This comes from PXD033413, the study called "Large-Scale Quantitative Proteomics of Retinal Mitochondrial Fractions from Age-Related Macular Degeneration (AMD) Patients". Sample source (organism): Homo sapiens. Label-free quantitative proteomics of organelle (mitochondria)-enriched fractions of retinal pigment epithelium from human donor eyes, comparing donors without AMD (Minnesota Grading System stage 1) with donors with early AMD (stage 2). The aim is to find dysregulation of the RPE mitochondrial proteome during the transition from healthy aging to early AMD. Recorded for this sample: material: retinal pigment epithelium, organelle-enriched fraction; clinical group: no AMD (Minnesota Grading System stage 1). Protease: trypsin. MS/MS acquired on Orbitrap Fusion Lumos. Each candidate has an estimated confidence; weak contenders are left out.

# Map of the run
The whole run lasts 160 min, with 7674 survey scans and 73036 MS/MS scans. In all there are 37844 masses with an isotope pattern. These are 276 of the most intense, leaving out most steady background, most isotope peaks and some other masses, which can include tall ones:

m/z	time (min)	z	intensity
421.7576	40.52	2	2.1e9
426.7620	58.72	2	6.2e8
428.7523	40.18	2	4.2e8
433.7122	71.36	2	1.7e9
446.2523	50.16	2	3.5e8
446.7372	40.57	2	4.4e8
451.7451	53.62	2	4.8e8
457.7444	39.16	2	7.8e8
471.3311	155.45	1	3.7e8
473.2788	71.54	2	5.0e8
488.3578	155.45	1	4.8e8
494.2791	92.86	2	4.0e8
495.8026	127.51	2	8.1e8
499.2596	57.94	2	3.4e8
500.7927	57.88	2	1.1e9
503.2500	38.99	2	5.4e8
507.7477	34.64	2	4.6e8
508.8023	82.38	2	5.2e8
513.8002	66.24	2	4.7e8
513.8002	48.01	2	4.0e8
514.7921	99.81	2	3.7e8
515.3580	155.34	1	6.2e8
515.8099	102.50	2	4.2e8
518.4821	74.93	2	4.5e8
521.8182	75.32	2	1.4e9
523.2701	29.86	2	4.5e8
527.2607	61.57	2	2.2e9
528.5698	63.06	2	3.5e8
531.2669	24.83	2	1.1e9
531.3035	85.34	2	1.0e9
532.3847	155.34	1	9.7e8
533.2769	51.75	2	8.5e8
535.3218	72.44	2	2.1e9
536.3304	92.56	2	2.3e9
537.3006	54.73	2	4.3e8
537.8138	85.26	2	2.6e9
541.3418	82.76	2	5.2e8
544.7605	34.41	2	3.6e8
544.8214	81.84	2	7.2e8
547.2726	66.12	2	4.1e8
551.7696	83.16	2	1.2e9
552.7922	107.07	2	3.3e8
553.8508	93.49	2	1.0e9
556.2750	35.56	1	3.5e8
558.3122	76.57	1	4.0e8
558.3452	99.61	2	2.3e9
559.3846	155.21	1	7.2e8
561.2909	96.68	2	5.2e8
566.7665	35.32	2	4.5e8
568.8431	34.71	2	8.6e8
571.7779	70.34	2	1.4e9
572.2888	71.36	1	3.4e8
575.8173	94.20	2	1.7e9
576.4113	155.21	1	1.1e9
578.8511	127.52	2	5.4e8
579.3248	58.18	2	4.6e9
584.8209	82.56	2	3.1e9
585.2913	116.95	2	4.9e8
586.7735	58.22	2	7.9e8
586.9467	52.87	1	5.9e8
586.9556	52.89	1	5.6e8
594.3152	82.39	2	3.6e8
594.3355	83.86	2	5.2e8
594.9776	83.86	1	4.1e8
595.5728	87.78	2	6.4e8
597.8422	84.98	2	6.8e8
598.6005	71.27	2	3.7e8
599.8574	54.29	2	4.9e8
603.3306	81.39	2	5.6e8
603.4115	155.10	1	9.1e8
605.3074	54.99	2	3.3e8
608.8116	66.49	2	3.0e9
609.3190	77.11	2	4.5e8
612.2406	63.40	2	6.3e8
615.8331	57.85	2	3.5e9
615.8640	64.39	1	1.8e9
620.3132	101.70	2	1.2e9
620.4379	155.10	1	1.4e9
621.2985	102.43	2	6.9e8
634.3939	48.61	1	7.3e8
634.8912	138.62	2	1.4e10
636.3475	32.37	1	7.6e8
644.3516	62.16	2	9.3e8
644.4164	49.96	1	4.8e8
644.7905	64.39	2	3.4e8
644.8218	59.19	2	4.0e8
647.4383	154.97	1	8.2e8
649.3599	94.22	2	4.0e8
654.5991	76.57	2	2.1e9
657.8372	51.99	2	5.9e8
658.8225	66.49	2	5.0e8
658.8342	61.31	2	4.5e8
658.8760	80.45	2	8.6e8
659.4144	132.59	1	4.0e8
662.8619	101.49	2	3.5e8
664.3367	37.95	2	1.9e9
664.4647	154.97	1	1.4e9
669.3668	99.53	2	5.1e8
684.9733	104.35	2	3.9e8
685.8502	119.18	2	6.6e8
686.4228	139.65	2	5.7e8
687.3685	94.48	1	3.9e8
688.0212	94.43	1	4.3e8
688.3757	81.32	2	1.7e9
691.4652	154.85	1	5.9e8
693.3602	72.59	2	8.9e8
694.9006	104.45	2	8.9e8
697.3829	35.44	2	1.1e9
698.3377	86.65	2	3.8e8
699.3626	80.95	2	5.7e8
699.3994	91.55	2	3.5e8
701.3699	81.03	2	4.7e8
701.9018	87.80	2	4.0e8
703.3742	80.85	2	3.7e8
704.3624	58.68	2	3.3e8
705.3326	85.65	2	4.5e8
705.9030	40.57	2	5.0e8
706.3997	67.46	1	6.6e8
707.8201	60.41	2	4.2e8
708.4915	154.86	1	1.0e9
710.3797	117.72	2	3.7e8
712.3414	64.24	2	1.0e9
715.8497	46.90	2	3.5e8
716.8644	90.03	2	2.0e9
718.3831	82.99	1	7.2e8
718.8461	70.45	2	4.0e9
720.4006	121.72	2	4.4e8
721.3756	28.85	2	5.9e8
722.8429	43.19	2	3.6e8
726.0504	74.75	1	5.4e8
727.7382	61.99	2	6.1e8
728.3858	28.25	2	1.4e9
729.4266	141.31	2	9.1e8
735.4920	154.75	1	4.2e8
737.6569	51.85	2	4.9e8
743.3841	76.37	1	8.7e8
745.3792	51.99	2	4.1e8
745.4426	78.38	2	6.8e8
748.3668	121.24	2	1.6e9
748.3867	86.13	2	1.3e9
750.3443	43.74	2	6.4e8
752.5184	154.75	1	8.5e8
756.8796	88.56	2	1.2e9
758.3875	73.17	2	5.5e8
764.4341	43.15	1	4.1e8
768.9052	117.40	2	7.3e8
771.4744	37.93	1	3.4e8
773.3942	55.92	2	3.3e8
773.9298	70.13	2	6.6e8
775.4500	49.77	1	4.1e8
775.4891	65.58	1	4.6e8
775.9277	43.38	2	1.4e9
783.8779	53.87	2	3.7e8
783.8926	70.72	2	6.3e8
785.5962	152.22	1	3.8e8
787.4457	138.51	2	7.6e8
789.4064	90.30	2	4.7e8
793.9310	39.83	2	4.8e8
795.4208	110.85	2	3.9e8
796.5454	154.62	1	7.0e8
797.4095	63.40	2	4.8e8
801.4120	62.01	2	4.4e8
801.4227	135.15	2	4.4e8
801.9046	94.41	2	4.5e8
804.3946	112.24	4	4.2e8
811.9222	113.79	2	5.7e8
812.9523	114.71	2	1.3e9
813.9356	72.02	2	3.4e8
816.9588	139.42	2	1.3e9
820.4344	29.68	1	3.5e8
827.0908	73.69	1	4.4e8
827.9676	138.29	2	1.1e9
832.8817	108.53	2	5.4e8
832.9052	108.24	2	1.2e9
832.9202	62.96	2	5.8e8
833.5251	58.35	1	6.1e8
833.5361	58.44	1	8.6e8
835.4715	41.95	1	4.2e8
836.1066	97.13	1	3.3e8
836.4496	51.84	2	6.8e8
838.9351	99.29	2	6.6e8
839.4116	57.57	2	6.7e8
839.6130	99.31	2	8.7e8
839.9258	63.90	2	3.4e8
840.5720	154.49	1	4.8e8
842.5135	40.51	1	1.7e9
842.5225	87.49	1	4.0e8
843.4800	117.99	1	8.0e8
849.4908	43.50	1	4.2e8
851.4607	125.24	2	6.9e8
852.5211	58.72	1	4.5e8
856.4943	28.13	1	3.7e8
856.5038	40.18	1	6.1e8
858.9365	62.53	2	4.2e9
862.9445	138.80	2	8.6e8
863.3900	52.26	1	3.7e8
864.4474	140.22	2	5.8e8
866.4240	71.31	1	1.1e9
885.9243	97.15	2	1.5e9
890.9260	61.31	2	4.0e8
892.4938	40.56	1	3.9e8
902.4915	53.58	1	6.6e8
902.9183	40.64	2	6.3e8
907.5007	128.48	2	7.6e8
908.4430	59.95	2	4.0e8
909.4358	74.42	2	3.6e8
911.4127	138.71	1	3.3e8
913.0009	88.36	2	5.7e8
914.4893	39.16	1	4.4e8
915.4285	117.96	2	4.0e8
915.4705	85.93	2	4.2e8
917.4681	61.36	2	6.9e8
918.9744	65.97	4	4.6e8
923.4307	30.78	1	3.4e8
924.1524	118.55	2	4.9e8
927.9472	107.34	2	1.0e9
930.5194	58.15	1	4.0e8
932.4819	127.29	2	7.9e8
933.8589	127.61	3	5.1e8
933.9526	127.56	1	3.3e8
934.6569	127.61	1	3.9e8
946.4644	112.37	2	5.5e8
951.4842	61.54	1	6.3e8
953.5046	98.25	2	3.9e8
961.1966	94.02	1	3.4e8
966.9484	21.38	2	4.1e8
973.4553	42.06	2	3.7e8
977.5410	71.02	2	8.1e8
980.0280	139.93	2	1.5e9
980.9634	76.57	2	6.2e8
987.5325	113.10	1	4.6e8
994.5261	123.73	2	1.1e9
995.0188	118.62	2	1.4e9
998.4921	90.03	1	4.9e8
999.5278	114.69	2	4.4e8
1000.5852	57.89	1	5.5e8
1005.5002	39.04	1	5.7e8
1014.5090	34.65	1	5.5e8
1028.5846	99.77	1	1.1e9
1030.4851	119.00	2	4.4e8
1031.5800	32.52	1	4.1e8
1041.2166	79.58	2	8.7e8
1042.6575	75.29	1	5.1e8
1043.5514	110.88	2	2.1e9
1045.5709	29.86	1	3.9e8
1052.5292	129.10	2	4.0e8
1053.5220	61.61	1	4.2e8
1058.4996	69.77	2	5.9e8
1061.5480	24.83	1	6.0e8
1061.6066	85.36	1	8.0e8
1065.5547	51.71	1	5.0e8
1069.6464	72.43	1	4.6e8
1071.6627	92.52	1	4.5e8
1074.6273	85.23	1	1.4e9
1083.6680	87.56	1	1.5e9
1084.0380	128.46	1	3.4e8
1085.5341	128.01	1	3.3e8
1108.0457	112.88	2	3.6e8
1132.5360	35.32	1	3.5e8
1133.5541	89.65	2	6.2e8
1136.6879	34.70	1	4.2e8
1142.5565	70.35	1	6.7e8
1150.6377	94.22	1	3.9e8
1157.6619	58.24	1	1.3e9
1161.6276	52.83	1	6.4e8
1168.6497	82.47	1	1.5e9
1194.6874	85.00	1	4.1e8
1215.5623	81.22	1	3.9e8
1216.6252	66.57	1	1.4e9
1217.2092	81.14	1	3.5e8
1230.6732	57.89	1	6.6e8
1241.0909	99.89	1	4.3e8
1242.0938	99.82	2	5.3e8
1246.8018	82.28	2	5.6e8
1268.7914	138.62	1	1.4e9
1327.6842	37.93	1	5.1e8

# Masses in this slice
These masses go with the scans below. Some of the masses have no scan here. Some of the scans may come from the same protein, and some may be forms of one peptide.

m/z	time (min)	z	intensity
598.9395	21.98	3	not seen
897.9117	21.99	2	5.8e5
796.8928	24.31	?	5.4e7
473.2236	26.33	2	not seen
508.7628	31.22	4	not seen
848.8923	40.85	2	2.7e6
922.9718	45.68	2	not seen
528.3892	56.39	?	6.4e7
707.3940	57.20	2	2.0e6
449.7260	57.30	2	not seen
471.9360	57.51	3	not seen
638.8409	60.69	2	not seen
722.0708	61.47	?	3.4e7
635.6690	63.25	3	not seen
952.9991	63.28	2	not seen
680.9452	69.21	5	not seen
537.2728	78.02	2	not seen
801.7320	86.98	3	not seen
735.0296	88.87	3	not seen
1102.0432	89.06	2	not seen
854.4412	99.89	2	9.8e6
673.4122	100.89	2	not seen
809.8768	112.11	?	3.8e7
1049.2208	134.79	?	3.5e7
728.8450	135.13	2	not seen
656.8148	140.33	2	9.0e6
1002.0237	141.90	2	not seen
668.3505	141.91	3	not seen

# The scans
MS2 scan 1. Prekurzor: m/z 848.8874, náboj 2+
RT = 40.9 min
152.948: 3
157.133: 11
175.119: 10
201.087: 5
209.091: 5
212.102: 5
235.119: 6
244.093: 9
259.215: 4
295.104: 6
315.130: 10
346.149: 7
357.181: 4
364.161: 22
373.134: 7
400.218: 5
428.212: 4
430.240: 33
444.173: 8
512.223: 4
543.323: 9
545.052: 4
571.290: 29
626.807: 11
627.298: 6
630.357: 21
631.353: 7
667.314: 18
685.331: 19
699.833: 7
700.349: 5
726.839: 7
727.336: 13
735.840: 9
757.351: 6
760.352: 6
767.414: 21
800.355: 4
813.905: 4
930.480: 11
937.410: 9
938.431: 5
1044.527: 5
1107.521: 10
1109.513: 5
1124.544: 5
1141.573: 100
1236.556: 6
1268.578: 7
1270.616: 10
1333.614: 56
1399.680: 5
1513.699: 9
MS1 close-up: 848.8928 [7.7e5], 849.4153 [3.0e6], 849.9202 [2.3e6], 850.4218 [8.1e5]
Peak labels: 1333.61: y(11), 364.16: b(3), 685.33: y(5), 667.31: y(11)++, 1107.52: y(9), 175.12: y(1), 735.84: y(12)++, 937.41: y(7), 346.15: b(3)-H2O, 726.84: y(12)-H2O++, 1236.56: y(10), 209.09: b(2)-H2O, 800.36: y(6)
Candidate: PEHPEGIHDSFFER (0.99)

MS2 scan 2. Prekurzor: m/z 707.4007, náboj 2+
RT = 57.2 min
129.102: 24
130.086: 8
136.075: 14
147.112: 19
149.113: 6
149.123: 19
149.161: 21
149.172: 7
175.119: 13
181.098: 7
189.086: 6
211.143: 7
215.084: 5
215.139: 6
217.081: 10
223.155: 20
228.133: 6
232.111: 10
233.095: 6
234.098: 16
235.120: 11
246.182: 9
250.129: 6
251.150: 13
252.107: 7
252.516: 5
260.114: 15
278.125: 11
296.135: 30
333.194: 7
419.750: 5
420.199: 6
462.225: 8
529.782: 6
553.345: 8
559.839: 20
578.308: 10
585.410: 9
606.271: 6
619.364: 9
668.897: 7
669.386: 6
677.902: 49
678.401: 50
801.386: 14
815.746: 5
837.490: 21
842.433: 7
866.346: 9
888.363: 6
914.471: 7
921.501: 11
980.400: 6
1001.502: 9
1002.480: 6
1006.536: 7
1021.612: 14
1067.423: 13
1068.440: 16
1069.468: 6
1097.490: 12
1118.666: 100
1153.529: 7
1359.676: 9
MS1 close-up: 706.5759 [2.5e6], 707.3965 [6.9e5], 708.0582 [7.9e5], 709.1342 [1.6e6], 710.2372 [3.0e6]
Peak labels: 1118.67: y(10), 296.14: b(3), 837.49: y(7), 559.84: y(10)++, 1021.61: y(9), 175.12: y(1), 278.13: b(3)-H2O, 585.41: y(5), 619.36: y(11)-H2O++
Candidate: GTHPAIHDILALR (0.90)

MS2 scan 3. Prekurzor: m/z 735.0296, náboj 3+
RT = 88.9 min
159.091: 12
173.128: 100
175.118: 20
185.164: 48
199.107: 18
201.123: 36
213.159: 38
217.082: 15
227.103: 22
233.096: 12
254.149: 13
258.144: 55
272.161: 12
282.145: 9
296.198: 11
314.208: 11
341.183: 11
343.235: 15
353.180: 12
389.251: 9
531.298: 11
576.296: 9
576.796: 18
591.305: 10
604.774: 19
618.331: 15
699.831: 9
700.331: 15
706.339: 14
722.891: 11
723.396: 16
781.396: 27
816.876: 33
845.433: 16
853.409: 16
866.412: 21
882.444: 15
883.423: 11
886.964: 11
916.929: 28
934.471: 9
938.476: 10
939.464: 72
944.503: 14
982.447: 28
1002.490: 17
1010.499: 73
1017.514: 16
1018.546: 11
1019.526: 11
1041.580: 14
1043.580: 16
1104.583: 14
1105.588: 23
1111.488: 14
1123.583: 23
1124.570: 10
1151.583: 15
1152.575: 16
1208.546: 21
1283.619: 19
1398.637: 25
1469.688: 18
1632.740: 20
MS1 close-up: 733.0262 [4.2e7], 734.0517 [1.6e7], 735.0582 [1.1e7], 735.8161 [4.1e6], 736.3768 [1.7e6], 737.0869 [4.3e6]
Peak labels: 173.13: a(2), 1010.50: y(10), 939.46: y(9), 258.14: b(3), 201.12: b(2), 816.88: y(15)++, 916.93: y(17)++, 781.40: y(7), 1398.64: y(13), 1105.59: y(11)-H2O, 1123.58: y(11), 866.41: y(16)++, 175.12: y(1), 1632.74: y(15), 1283.62: y(12), 1469.69: y(14), 882.44: y(8), 700.33: y(13)++ isotope, 618.33: y(6), 254.15: internal GLT-H2O, 272.16: internal GLT, 531.30: y(5), 314.21: internal LTV, 296.20: internal LTV-H2O, 699.83: y(13)++
Candidate: SLGLTVYADC[Carbamidomethyl]LAGTYSGGNKR (0.99)

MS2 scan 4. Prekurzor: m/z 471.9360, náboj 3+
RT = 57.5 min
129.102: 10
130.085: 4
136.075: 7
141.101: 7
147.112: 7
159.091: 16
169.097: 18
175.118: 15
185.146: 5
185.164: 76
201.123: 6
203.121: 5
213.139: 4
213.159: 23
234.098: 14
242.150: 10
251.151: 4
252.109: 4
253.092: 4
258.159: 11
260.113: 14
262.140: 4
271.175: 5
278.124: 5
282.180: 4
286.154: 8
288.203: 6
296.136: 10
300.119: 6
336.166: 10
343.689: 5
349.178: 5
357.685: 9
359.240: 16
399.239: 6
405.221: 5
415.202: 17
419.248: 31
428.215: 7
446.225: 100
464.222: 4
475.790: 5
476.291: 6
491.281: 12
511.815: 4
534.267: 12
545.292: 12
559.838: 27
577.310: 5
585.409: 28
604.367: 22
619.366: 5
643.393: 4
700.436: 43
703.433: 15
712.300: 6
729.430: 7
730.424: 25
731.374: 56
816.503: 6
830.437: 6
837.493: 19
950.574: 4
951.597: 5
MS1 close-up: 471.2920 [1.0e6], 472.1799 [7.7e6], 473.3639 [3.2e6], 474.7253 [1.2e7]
The same neutral mass as scan 2, in a different charge state and at about the same time. Recurring here: that scan's b(3), y(1), y(5), y(7) and y(10)++.
Peak labels: 700.44: y(6), 419.25: y(7)++, 585.41: y(5), 559.84: y(10)++, 837.49: y(7), 415.20: b(8)++, 359.24: y(3), 175.12: y(1), 534.27: internal PAIHD, 296.14: b(3), 336.17: internal THP, 357.69: b(7)++, 288.20: y(2), 619.37: y(11)-H2O++, 278.12: b(3)-H2O, 577.31: b(6), 271.18: y(2)-NH3, 475.79: y(8)++, 950.57: y(8), 282.18: internal PAI, 464.22: b(5)
Candidate: GTHPAIHDILALR (0.99)

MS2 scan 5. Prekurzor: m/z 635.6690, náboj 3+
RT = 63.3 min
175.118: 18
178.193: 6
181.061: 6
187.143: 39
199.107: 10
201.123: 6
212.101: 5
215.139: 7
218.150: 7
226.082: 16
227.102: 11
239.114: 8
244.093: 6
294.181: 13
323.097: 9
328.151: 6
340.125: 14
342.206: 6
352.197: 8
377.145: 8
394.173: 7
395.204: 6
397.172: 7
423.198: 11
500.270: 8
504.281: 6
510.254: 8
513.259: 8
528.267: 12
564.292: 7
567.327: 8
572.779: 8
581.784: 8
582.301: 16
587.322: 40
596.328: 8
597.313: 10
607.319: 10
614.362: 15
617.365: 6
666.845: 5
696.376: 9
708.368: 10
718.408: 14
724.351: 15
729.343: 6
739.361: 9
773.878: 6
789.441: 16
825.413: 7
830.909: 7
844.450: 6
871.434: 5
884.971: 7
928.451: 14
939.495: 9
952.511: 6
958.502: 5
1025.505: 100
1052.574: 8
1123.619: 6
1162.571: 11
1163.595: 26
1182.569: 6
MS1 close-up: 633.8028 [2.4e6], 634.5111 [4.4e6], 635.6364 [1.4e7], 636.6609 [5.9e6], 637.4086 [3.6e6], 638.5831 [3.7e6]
Peak labels: 187.14: a(2), 1163.60: y(10), 789.44: y(7), 582.30: y(10)++, 718.41: y(6), 294.18: b(3)-H2O, 528.27: internal PETSL, 564.29: y(15)+++, 215.14: b(2), 952.51: y(8), 617.37: y(5), 328.15: internal PET, 871.43: b(16)-NH3++
Candidate: TLPETSLPNYATNLKDK (0.90)

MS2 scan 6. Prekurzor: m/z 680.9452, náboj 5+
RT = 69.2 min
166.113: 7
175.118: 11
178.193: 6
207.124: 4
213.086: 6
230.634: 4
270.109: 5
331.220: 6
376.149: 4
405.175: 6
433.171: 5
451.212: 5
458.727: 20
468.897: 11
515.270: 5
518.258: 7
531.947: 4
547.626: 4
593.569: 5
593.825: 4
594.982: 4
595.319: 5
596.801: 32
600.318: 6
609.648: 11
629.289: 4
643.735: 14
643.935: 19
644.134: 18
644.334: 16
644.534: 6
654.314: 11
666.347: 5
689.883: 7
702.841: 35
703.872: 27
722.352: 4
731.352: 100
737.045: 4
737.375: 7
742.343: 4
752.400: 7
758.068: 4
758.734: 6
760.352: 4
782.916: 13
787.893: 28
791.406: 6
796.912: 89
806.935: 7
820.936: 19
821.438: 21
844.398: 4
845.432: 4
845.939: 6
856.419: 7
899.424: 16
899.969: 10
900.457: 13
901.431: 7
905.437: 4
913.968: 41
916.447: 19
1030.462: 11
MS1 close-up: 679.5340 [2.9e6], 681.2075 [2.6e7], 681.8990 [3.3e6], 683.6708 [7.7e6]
Peak labels: 731.35: y(12)++, 796.91: b(14)++, 913.97: b(16)++, 702.84: y(11)++, 596.80: y(9)++, 787.89: y(13)++, 458.73: y(7)++, 643.94: y(27)^5 isotope, 916.45: y(7), 644.13: y(27)^5 2nd isotope, 644.33: y(27)^5 3rd isotope, 899.42: y(7)-NH3, 643.74: y(27)^5, 1030.46: b(9), 609.65: b(16)+++, 175.12: y(1), 468.90: y(11)+++, 654.31: y(10)++, 737.38: b(20)+++ isotope, 166.11: y(2)++, 856.42: y(14)++, 845.94: b(15)++ isotope, 213.09: internal PD, 331.22: y(2), 270.11: internal GPD, 433.17: internal GPDY, 515.27: y(8)++, 666.35: b(18)+++, 451.21: b(8)++, 758.07: y(19)+++, 376.15: internal PDY, 845.43: b(15)++, 737.05: b(20)+++, 230.63: y(3)++, 722.35: y(12)-H2O++
Candidate: ADFREPNAEVPRPIPHIGPDYIPTEEERR (0.99)

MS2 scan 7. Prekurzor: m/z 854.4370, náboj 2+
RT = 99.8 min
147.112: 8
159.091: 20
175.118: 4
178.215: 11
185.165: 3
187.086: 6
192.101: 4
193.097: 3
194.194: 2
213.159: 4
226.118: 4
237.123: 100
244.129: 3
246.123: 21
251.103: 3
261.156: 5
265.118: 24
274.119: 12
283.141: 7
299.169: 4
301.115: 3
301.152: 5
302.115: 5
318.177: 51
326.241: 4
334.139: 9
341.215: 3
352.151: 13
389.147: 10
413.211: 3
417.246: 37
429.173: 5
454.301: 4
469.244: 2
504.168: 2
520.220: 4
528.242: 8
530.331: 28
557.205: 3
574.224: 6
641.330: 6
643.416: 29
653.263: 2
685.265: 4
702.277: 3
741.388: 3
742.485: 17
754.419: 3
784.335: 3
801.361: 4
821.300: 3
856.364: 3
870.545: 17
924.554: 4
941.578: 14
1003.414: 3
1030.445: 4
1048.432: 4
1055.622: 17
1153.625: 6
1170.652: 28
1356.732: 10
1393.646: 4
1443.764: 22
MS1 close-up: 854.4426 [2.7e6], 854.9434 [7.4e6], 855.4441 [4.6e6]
Peak labels: 237.12: a(2), 318.18: y(3), 417.25: y(4), 643.42: y(6), 530.33: y(5), 1170.65: y(11), 265.12: b(2), 1443.76: y(13), 246.12: internal SW-CO, 159.09: immonium W, 742.49: y(7), 1055.62: y(10), 870.55: y(8), 941.58: y(9), 352.15: b(3), 274.12: internal SW, 1356.73: y(12), 389.15: internal SWD, 334.14: b(3)-H2O, 147.11: y(1), 1153.63: y(11)-NH3, 261.16: y(2), 301.15: y(3)-NH3, 302.12: internal WD, 429.17: internal DNAQ, 454.30: internal QVIL, 213.16: internal VI, 520.22: b(4)-H2O, 1048.43: b(9)-NH3, 924.55: y(9)-NH3, 251.10: internal YS, 244.13: y(2)-NH3, 185.17: internal VI-CO, 301.12: internal DNA, 653.26: b(5)
Candidate: TYSWDNAQVILVGNK (0.50) / TYSWDNAQVLLVGNK (0.50)

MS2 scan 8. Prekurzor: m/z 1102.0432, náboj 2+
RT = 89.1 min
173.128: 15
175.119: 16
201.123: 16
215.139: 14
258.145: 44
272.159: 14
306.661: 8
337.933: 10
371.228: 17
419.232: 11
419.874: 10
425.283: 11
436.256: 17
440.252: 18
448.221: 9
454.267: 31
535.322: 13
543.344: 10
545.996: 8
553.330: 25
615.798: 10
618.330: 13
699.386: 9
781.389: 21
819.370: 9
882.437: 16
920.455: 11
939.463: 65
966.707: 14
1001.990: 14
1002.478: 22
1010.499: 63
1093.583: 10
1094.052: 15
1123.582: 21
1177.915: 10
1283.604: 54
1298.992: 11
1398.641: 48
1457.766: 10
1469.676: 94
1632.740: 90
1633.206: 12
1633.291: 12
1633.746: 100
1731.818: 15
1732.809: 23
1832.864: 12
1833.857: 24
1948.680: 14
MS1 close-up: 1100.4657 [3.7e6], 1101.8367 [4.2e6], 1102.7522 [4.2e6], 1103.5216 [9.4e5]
Same neutral mass as scan 3, in a different charge state and at about the same time. The peaks in common include that scan's y(8), y(9), y(10), y(11), y(12), y(13), y(14) and y(15).
Peak labels: 1633.75: y(15) isotope, 1469.68: y(14), 1632.74: y(15), 939.46: y(9), 1010.50: y(10), 1283.60: y(12), 1398.64: y(13), 258.15: b(3), 454.27: b(5)-H2O, 553.33: b(6)-H2O, 1833.86: y(17) isotope, 1732.81: y(16) isotope, 1123.58: y(11), 781.39: y(7), 371.23: b(4), 201.12: b(2), 175.12: y(1), 882.44: y(8), 1731.82: y(16), 173.13: a(2), 272.16: internal GLT, 1001.99: y(19)++, 215.14: internal LT, 618.33: y(6), 1832.86: y(17)
Candidate: SLGLTVYADC[Carbamidomethyl]LAGTYSGGNKR (0.99)

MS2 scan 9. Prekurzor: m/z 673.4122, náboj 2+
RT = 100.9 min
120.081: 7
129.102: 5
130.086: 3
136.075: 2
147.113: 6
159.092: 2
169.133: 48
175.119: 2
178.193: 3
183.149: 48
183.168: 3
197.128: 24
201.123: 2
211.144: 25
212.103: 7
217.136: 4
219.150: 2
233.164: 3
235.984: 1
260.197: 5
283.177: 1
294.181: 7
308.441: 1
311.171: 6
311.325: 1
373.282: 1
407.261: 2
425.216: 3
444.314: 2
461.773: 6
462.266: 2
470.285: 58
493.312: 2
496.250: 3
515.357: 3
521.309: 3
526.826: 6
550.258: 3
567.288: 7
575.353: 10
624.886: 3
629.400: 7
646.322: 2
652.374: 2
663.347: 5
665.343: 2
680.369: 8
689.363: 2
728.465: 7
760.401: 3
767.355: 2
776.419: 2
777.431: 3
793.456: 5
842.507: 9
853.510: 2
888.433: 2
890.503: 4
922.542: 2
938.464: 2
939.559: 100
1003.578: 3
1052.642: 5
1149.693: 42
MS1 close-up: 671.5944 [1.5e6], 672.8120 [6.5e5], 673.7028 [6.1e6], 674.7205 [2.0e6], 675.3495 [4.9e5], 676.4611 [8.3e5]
Peak labels: no ion series assigned
Candidate: unknown

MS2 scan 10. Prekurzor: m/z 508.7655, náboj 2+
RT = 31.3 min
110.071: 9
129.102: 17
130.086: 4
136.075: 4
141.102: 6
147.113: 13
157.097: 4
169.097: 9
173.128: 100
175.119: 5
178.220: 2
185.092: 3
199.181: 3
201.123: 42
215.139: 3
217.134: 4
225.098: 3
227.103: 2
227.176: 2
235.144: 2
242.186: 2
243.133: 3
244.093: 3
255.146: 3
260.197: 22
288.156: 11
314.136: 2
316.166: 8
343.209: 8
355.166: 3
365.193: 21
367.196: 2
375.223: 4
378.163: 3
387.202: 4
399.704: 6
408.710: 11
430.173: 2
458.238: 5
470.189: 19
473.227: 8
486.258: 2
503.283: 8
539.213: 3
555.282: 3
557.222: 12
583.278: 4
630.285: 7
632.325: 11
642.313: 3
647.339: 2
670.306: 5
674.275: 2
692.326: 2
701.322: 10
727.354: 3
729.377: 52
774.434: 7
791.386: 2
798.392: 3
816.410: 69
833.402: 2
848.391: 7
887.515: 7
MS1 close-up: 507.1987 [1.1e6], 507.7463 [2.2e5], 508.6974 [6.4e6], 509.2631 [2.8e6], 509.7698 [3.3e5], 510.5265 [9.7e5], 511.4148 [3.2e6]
Peak labels: 173.13: a(2), 816.41: y(7), 729.38: y(6), 201.12: b(2), 260.20: y(2), 365.19: y(6)++, 470.19: internal PEQD, 129.10: y(1)-H2O, 147.11: y(1), 288.16: b(3), 408.71: y(7)++, 632.33: y(5), 503.28: y(4), 399.70: y(7)-H2O++, 130.09: y(1)-NH3, 157.10: internal SP-CO, 375.22: y(3), 798.39: y(7)-H2O, 185.09: internal SP, 642.31: b(6), 244.09: internal QD, 314.14: internal SPE, 227.10: internal PE, 242.19: y(2)-H2O, 367.20: b(4)-H2O, 486.26: y(4)-NH3
Candidate: SLSPEQDIK (0.99)

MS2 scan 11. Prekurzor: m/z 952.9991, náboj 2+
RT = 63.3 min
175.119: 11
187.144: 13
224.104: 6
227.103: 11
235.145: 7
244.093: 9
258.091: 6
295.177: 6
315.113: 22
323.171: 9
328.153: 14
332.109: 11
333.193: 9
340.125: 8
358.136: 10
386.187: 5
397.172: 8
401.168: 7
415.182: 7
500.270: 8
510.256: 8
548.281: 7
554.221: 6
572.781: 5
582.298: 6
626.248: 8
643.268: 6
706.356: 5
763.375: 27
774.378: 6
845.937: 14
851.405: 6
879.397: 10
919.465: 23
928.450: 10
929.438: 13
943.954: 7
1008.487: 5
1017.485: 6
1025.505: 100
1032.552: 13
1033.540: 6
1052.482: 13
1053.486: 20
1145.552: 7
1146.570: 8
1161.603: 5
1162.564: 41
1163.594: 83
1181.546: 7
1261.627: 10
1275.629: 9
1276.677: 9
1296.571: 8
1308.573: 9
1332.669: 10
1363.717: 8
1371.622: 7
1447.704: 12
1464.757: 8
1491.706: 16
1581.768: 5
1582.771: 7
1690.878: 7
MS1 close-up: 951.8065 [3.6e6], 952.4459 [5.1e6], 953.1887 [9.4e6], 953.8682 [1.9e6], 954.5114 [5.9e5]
Peak labels: 1163.59: y(10), 845.94: y(15)++, 187.14: a(2), 1447.70: y(13)-NH3, 1276.68: y(11), 1363.72: y(12), 1464.76: y(13), 1146.57: y(10)-NH3, 1690.88: y(15), 582.30: y(10)++
Candidate: TLPETSLPNYATNLKDK (0.90)

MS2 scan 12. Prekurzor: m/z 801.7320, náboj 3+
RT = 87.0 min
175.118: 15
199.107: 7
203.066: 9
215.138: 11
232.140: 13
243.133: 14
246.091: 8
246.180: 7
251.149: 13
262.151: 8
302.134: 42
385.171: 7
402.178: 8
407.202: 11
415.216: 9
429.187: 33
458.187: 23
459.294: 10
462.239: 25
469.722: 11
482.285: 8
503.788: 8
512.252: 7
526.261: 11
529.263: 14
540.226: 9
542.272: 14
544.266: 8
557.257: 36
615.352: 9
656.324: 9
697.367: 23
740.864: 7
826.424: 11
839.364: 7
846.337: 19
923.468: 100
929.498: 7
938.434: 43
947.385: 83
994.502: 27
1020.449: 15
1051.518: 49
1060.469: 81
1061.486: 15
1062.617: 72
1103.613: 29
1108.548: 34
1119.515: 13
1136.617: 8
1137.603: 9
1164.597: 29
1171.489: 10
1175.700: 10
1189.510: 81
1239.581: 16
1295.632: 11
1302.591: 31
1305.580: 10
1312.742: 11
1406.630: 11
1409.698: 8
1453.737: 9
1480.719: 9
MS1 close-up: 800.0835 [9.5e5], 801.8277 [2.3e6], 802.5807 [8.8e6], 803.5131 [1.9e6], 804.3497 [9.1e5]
Peak labels: 923.47: y(8), 1051.52: b(8), 938.43: b(7), 1108.55: y(10), 1164.60: b(9), 994.50: y(9), 462.24: y(8)++, 697.37: y(6), 1239.58: y(11), 175.12: y(1), 232.14: y(2), 469.72: b(7)++, 826.42: y(7), 1295.63: b(10), 526.26: b(8)++, 1480.72: b(12), 1409.70: b(11), 482.29: y(4), 740.86: b(12)++, 385.17: internal APES
Candidate: VYRDFQELLMNAPESQHLGR (0.99)

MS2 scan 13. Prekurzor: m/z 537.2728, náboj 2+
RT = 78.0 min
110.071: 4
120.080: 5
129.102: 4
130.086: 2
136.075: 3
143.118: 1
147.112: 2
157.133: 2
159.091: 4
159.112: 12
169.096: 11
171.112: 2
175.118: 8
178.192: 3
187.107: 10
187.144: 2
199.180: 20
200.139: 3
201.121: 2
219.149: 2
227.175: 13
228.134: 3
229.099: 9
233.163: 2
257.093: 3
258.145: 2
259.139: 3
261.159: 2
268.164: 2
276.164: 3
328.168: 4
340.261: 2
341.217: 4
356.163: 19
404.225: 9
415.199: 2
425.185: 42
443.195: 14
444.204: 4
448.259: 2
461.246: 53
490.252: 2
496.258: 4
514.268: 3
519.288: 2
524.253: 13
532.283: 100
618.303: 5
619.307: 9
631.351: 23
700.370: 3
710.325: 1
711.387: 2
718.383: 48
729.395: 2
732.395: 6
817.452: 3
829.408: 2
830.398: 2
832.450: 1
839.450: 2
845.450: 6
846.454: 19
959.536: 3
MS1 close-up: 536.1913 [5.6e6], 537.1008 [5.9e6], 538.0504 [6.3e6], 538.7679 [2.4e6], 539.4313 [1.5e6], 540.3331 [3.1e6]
Peak labels: 532.28: y(6), 461.25: y(5), 718.38: y(8), 425.19: b(4)-H2O, 631.35: y(7), 356.16: b(3), 443.20: b(4), 524.25: b(5)-H2O, 159.11: internal VS-CO, 169.10: internal VS-H2O, 187.11: internal VS, 404.23: y(4), 229.10: a(2), 175.12: y(1), 328.17: a(3), 514.27: y(6)-H2O, 259.14: y(2)-NH3, 817.45: y(9), 257.09: b(2), 700.37: y(8)-H2O, 228.13: internal VAG, 276.16: y(2), 258.15: internal SVA, 415.20: a(4), 171.11: internal VA, 143.12: internal VA-CO
Candidate: C[Pyro-carbamidomethyl]IVSVAGGATR (0.75)

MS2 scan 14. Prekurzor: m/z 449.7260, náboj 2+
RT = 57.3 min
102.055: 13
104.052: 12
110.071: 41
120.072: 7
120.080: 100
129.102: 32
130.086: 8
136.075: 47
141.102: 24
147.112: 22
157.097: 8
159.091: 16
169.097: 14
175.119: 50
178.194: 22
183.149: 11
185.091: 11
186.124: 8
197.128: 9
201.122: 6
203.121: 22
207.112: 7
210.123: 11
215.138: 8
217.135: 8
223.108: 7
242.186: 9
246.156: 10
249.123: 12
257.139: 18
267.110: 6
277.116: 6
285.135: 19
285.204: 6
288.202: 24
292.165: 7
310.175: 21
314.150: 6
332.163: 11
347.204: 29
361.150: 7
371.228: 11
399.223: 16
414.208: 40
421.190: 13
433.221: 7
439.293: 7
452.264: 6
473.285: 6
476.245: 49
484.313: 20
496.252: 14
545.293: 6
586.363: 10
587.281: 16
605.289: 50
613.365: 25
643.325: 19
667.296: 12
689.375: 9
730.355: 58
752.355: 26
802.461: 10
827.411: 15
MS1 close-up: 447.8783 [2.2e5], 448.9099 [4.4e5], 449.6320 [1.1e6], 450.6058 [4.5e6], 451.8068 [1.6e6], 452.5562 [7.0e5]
Peak labels: 120.08: immonium F, 730.36: y(5), 136.08: immonium Y, 414.21: y(6)++, 129.10: y(1)-H2O, 141.10: a(2), 147.11: y(1), 310.18: y(2), 643.33: y(4), 159.09: immonium W, 827.41: y(6), 496.25: y(3), 169.10: b(2), 332.16: internal PSF, 130.09: y(1)-NH3, 292.17: y(2)-H2O, 314.15: internal PSF-H2O
Candidate: APSFWYK (0.99)

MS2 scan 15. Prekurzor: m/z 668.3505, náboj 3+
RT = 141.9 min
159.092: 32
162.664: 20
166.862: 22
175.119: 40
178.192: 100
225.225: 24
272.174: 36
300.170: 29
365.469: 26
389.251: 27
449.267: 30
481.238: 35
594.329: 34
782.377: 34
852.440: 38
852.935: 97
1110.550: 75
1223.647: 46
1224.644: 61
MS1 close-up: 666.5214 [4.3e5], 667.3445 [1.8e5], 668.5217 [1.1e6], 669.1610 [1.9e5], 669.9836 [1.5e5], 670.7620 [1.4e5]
Peak labels: 1110.55: y(9), 1224.64: y(10) isotope, 1223.65: y(10), 175.12: y(1), 852.44: y(14)++, 272.17: a(2), 481.24: internal TELH, 782.38: y(6), 159.09: immonium W, 300.17: b(2), 389.25: y(3)
Candidate: IWTELHILSQFMDTLR (0.90)

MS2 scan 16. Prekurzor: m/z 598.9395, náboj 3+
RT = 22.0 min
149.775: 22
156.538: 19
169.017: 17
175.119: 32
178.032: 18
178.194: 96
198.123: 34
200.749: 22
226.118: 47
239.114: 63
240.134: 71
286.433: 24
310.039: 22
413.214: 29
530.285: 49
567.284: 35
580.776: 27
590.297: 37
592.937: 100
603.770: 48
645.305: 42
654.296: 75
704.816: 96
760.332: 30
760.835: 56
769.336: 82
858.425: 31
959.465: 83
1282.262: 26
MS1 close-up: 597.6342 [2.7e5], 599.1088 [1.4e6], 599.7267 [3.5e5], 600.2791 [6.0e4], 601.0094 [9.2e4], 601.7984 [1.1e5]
Peak labels: 592.94: precursor-H2O+++, 704.82: y(12)++, 769.34: y(13)++, 654.30: y(11)++, 240.13: b(2)-H2O, 760.84: y(13)-NH3++, 530.29: y(4), 603.77: y(10)++, 645.31: y(5), 175.12: y(1), 760.33: y(13)-H2O++
Candidate: EKETTGESC[Carbamidomethyl]KDHFAR (0.99)

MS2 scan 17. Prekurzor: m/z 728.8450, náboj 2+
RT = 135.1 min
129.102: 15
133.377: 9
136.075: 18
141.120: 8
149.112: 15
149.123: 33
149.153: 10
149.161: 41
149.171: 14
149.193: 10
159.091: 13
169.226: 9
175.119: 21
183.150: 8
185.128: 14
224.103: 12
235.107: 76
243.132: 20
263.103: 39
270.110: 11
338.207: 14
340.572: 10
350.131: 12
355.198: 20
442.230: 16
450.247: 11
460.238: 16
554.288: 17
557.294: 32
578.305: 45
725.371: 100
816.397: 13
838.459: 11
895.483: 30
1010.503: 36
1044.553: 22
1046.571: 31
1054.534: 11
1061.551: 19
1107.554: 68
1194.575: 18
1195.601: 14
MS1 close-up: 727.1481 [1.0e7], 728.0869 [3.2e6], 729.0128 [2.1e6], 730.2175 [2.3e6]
Peak labels: 725.37: y(6), 235.11: a(2), 1107.55: y(10), 578.31: y(5), 263.10: b(2), 1010.50: y(9), 895.48: y(8), 175.12: y(1), 1194.58: y(11), 554.29: y(10)++, 350.13: b(3), 450.25: y(3), 270.11: internal PS[Formyl]G, 838.46: y(7)
Candidate: DFSPS[Formyl]GIFGAFQR (0.90)

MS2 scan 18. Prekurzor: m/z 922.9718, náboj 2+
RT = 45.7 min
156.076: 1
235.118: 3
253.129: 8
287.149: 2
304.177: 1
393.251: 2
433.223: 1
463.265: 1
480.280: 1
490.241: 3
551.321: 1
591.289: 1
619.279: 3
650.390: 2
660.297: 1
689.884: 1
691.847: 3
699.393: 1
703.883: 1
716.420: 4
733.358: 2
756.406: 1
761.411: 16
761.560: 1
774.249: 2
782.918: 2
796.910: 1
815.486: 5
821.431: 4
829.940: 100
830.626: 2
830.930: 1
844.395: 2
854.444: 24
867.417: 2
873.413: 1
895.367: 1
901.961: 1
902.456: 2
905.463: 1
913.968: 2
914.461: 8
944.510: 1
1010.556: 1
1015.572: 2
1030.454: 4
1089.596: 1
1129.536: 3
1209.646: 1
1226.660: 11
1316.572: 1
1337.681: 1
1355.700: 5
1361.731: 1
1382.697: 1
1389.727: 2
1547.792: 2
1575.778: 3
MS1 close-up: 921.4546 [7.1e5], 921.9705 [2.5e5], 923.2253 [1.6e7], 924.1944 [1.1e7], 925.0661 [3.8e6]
Peak labels: 829.94: y(14)++, 1226.66: y(11), 253.13: y(2), 914.46: precursor-NH3++, 815.49: y(7), 1355.70: y(12), 821.43: y(14)-NH3++, 1030.45: b(9), 716.42: y(6), 1129.54: b(10), 1575.78: b(14)-NH3, 235.12: y(2)-H2O, 490.24: b(4), 619.28: b(5), 691.85: b(12)++, 1015.57: y(9), 913.97: precursor-H2O++, 463.27: y(4), 591.29: a(5), 304.18: internal FR, 796.91: b(14)++, 1337.68: y(12)-H2O, 156.08: y(1), 699.39: y(6)-NH3, 756.41: y(13)++, 1209.65: y(11)-NH3
Candidate: ADFREPNAEVPRPIPH (0.99)

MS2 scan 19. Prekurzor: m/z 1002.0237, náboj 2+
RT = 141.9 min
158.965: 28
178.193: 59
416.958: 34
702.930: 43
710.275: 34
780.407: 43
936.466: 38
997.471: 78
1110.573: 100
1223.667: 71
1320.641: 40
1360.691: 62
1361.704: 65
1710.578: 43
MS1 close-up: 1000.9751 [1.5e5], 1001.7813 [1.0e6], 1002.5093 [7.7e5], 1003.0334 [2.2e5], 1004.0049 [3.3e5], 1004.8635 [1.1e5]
Peak labels: 1110.57: y(9), 997.47: y(8), 1223.67: y(10), 1361.70: y(11) isotope, 1360.69: y(11), 780.41: b(6), 936.47: y(15)-H2O++
Candidate: IWTELHILSQFMDTLR (0.90)

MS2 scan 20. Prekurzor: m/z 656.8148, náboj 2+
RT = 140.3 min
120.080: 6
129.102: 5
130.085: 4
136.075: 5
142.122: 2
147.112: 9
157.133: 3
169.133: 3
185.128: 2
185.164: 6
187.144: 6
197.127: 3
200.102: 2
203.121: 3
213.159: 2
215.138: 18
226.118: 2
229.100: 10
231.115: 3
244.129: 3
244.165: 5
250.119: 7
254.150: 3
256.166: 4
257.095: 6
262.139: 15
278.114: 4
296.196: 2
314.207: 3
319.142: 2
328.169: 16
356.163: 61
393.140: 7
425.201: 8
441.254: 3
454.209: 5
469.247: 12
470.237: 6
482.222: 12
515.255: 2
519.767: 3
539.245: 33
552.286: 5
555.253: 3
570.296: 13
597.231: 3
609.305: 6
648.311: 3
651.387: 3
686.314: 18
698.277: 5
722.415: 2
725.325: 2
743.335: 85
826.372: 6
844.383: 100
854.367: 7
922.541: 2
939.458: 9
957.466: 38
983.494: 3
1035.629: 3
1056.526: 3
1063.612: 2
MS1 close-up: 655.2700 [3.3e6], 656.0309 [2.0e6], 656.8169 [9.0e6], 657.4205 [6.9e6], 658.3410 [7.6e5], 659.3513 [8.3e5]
Peak labels: 844.38: y(8), 743.34: y(7), 356.16: b(3), 957.47: y(9), 539.25: y(5), 686.31: y(6), 215.14: internal LT, 328.17: a(3), 262.14: y(2), 570.30: b(5), 469.25: b(4), 482.22: y(4), 229.10: a(2), 147.11: y(1), 939.46: y(9)-H2O, 425.20: y(3), 393.14: internal GGYD, 187.14: internal LT-CO, 120.08: immonium F, 609.31: b(6)-H2O, 826.37: y(8)-H2O, 185.16: internal LV-CO, 257.10: b(2), 129.10: y(1)-H2O, 552.29: b(5)-H2O, 136.08: immonium Y, 130.09: y(1)-NH3, 278.11: internal GGY, 441.25: a(4), 519.77: y(10)-H2O++, 314.21: internal VLT, 244.13: y(2)-H2O, 197.13: internal LT-H2O, 1056.53: y(10), 213.16: internal LV, 319.14: internal GFGG, 725.33: y(7)-H2O, 296.20: internal VLT-H2O
Candidate: C[Pyro-carbamidomethyl]LVLTGFGGYDK (0.75)

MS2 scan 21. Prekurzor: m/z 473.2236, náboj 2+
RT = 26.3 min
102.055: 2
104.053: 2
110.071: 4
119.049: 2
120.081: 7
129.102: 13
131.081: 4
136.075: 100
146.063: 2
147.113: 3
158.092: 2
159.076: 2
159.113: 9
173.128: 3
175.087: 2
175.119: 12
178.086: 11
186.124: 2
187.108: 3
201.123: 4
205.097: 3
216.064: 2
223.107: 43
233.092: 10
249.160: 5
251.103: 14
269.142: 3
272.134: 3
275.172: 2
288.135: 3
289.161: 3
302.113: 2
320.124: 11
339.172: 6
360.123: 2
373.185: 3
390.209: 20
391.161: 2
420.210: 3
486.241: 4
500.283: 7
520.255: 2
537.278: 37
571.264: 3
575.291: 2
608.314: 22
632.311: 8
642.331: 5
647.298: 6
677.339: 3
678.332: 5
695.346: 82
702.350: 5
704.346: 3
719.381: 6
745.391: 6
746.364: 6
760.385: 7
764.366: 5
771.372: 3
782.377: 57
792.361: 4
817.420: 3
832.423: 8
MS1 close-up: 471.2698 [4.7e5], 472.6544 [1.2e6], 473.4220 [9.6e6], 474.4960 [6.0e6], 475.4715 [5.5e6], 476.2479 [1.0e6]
Peak labels: 136.08: immonium Y, 695.35: y(6), 782.38: y(7), 223.11: a(2), 537.28: y(4), 608.31: y(5), 390.21: y(3), 251.10: b(2), 175.12: y(1), 320.12: b(3)-H2O, 233.09: b(2)-H2O, 120.08: immonium F, 339.17: y(6)-H2O++, 764.37: y(7)-H2O, 131.08: internal SA-CO, 289.16: y(2), 272.13: y(2)-NH3, 269.14: y(4)++, 373.19: y(3)-NH3, 677.34: y(6)-H2O, 158.09: y(1)-NH3, 159.08: internal SA, 391.16: b(4)-H2O, 520.26: y(4)-NH3
Candidate: YSSAFTNR (0.99)

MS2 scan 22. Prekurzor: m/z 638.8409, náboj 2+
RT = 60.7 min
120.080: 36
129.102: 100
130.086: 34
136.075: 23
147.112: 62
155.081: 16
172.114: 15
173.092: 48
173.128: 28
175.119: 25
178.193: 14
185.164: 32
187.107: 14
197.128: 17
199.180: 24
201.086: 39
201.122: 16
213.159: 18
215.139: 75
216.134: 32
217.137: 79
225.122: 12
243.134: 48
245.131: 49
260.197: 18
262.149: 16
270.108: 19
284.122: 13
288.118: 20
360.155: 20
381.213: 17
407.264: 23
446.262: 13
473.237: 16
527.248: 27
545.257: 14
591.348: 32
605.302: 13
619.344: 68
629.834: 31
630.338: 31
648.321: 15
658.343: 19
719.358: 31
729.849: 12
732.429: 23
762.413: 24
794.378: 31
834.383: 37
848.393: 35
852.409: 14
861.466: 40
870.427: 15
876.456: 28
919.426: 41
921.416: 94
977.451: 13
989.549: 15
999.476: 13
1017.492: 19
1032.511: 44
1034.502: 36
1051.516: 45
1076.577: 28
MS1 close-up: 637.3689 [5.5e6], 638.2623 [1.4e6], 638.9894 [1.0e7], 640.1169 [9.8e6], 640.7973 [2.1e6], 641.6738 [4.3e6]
Peak labels: 129.10: y(1)-H2O, 619.34: y(5), 147.11: y(1), 173.09: a(2), 861.47: y(7), 201.09: b(2), 120.08: immonium F, 130.09: y(1)-NH3, 629.83: precursor-H2O++, 630.34: precursor-NH3++, 527.25: b(5)-H2O, 407.26: y(3), 732.43: y(6), 288.12: b(3), 360.16: internal PDF, 270.11: b(3)-H2O, 1017.49: b(9), 658.34: b(6), 260.20: y(2), 473.24: internal IPDF, 989.55: y(8), 870.43: b(8), 852.41: b(8)-H2O, 545.26: b(5), 999.48: b(9)-H2O
Candidate: EASKEIPDFLK (0.99)
Apparently also in the isolation window: AESLNGNPLFSK, 2+, precursor 638.83. Ions: 381.21: y(3), 591.35: y(5), 762.41: y(7), 876.46: y(8), 1076.58: y(10)

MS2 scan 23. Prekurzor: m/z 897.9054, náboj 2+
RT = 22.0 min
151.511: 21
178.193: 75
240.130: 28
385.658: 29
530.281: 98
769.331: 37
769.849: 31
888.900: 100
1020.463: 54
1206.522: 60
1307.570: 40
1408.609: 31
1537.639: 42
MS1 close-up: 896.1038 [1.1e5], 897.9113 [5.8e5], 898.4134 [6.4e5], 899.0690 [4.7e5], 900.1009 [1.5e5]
Peak labels: 888.90: precursor-H2O++, 530.28: y(4), 1206.52: y(10), 1020.46: y(8), 1537.64: y(13), 1307.57: y(11), 769.33: y(13)++, 1408.61: y(12), 240.13: b(2)-H2O
Candidate: EKETTGESC[Carbamidomethyl]KDHFAR (0.90)

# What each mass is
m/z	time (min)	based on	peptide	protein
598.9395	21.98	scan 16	EKETTGESC[Carbamidomethyl]KDHFAR	HYCC1
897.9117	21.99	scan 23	EKETTGESC[Carbamidomethyl]KDHFAR	HYCC1
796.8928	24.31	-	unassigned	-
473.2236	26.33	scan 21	YSSAFTNR	MAGT1
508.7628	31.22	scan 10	SLSPEQDIK	ACOT9
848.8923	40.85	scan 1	PEHPEGIHDSFFER	ABCA4
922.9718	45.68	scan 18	ADFREPNAEVPRPIPH	OCIAD1
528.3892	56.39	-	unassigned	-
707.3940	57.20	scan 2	GTHPAIHDILALR	LETMD1
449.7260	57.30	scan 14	APSFWYK	IL6ST
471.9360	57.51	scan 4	GTHPAIHDILALR	LETMD1
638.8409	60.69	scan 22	EASKEIPDFLK	ABCA4
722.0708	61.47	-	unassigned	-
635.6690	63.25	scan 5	TLPETSLPNYATNLKDK	HYCC1
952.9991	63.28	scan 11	TLPETSLPNYATNLKDK	HYCC1
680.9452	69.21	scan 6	ADFREPNAEVPRPIPHIGPDYIPTEEERR	OCIAD1
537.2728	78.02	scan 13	C[Pyro-carbamidomethyl]IVSVAGGATR (uncertain)	RUSF1, if the peptide is right
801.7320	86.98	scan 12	VYRDFQELLMNAPESQHLGR	ABCA4
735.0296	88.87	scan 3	SLGLTVYADC[Carbamidomethyl]LAGTYSGGNKR	ABCA4
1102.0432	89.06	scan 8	SLGLTVYADC[Carbamidomethyl]LAGTYSGGNKR	ABCA4
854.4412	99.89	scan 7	TYSWDNAQVILVGNK (I or L uncertain)	RAB3A (or a close relative)
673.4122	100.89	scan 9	unassigned	-
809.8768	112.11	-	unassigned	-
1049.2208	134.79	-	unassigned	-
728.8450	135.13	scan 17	DFSPS[Formyl]GIFGAFQR	ATP5MF
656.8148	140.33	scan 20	C[Pyro-carbamidomethyl]LVLTGFGGYDK (uncertain)	VAT1, if the peptide is right
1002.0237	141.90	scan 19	IWTELHILSQFMDTLR	ABCA4
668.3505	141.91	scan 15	IWTELHILSQFMDTLR	ABCA4

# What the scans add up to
- Scans 1, 3, 8, 12, 15, 19 and 22: 5 peptides of Retinal-specific phospholipid-transporting ATPase ABCA4 (ABCA4, P78363). These scans cover residues 105-140, 907-920, 1597-1607 and 2057-2077 of its 2273 residues.
- Scans 5, 11, 16 and 23: 2 peptides of Hyccin (HYCC1, Q9BYI3). These scans cover residues 18-34 and 393-407 of its 521 residues.
- Scans 6 and 18: 2 peptides of OCIA domain-containing protein 1 (OCIAD1, Q9NX40). These scans cover residues 5-33 of its 245 residues.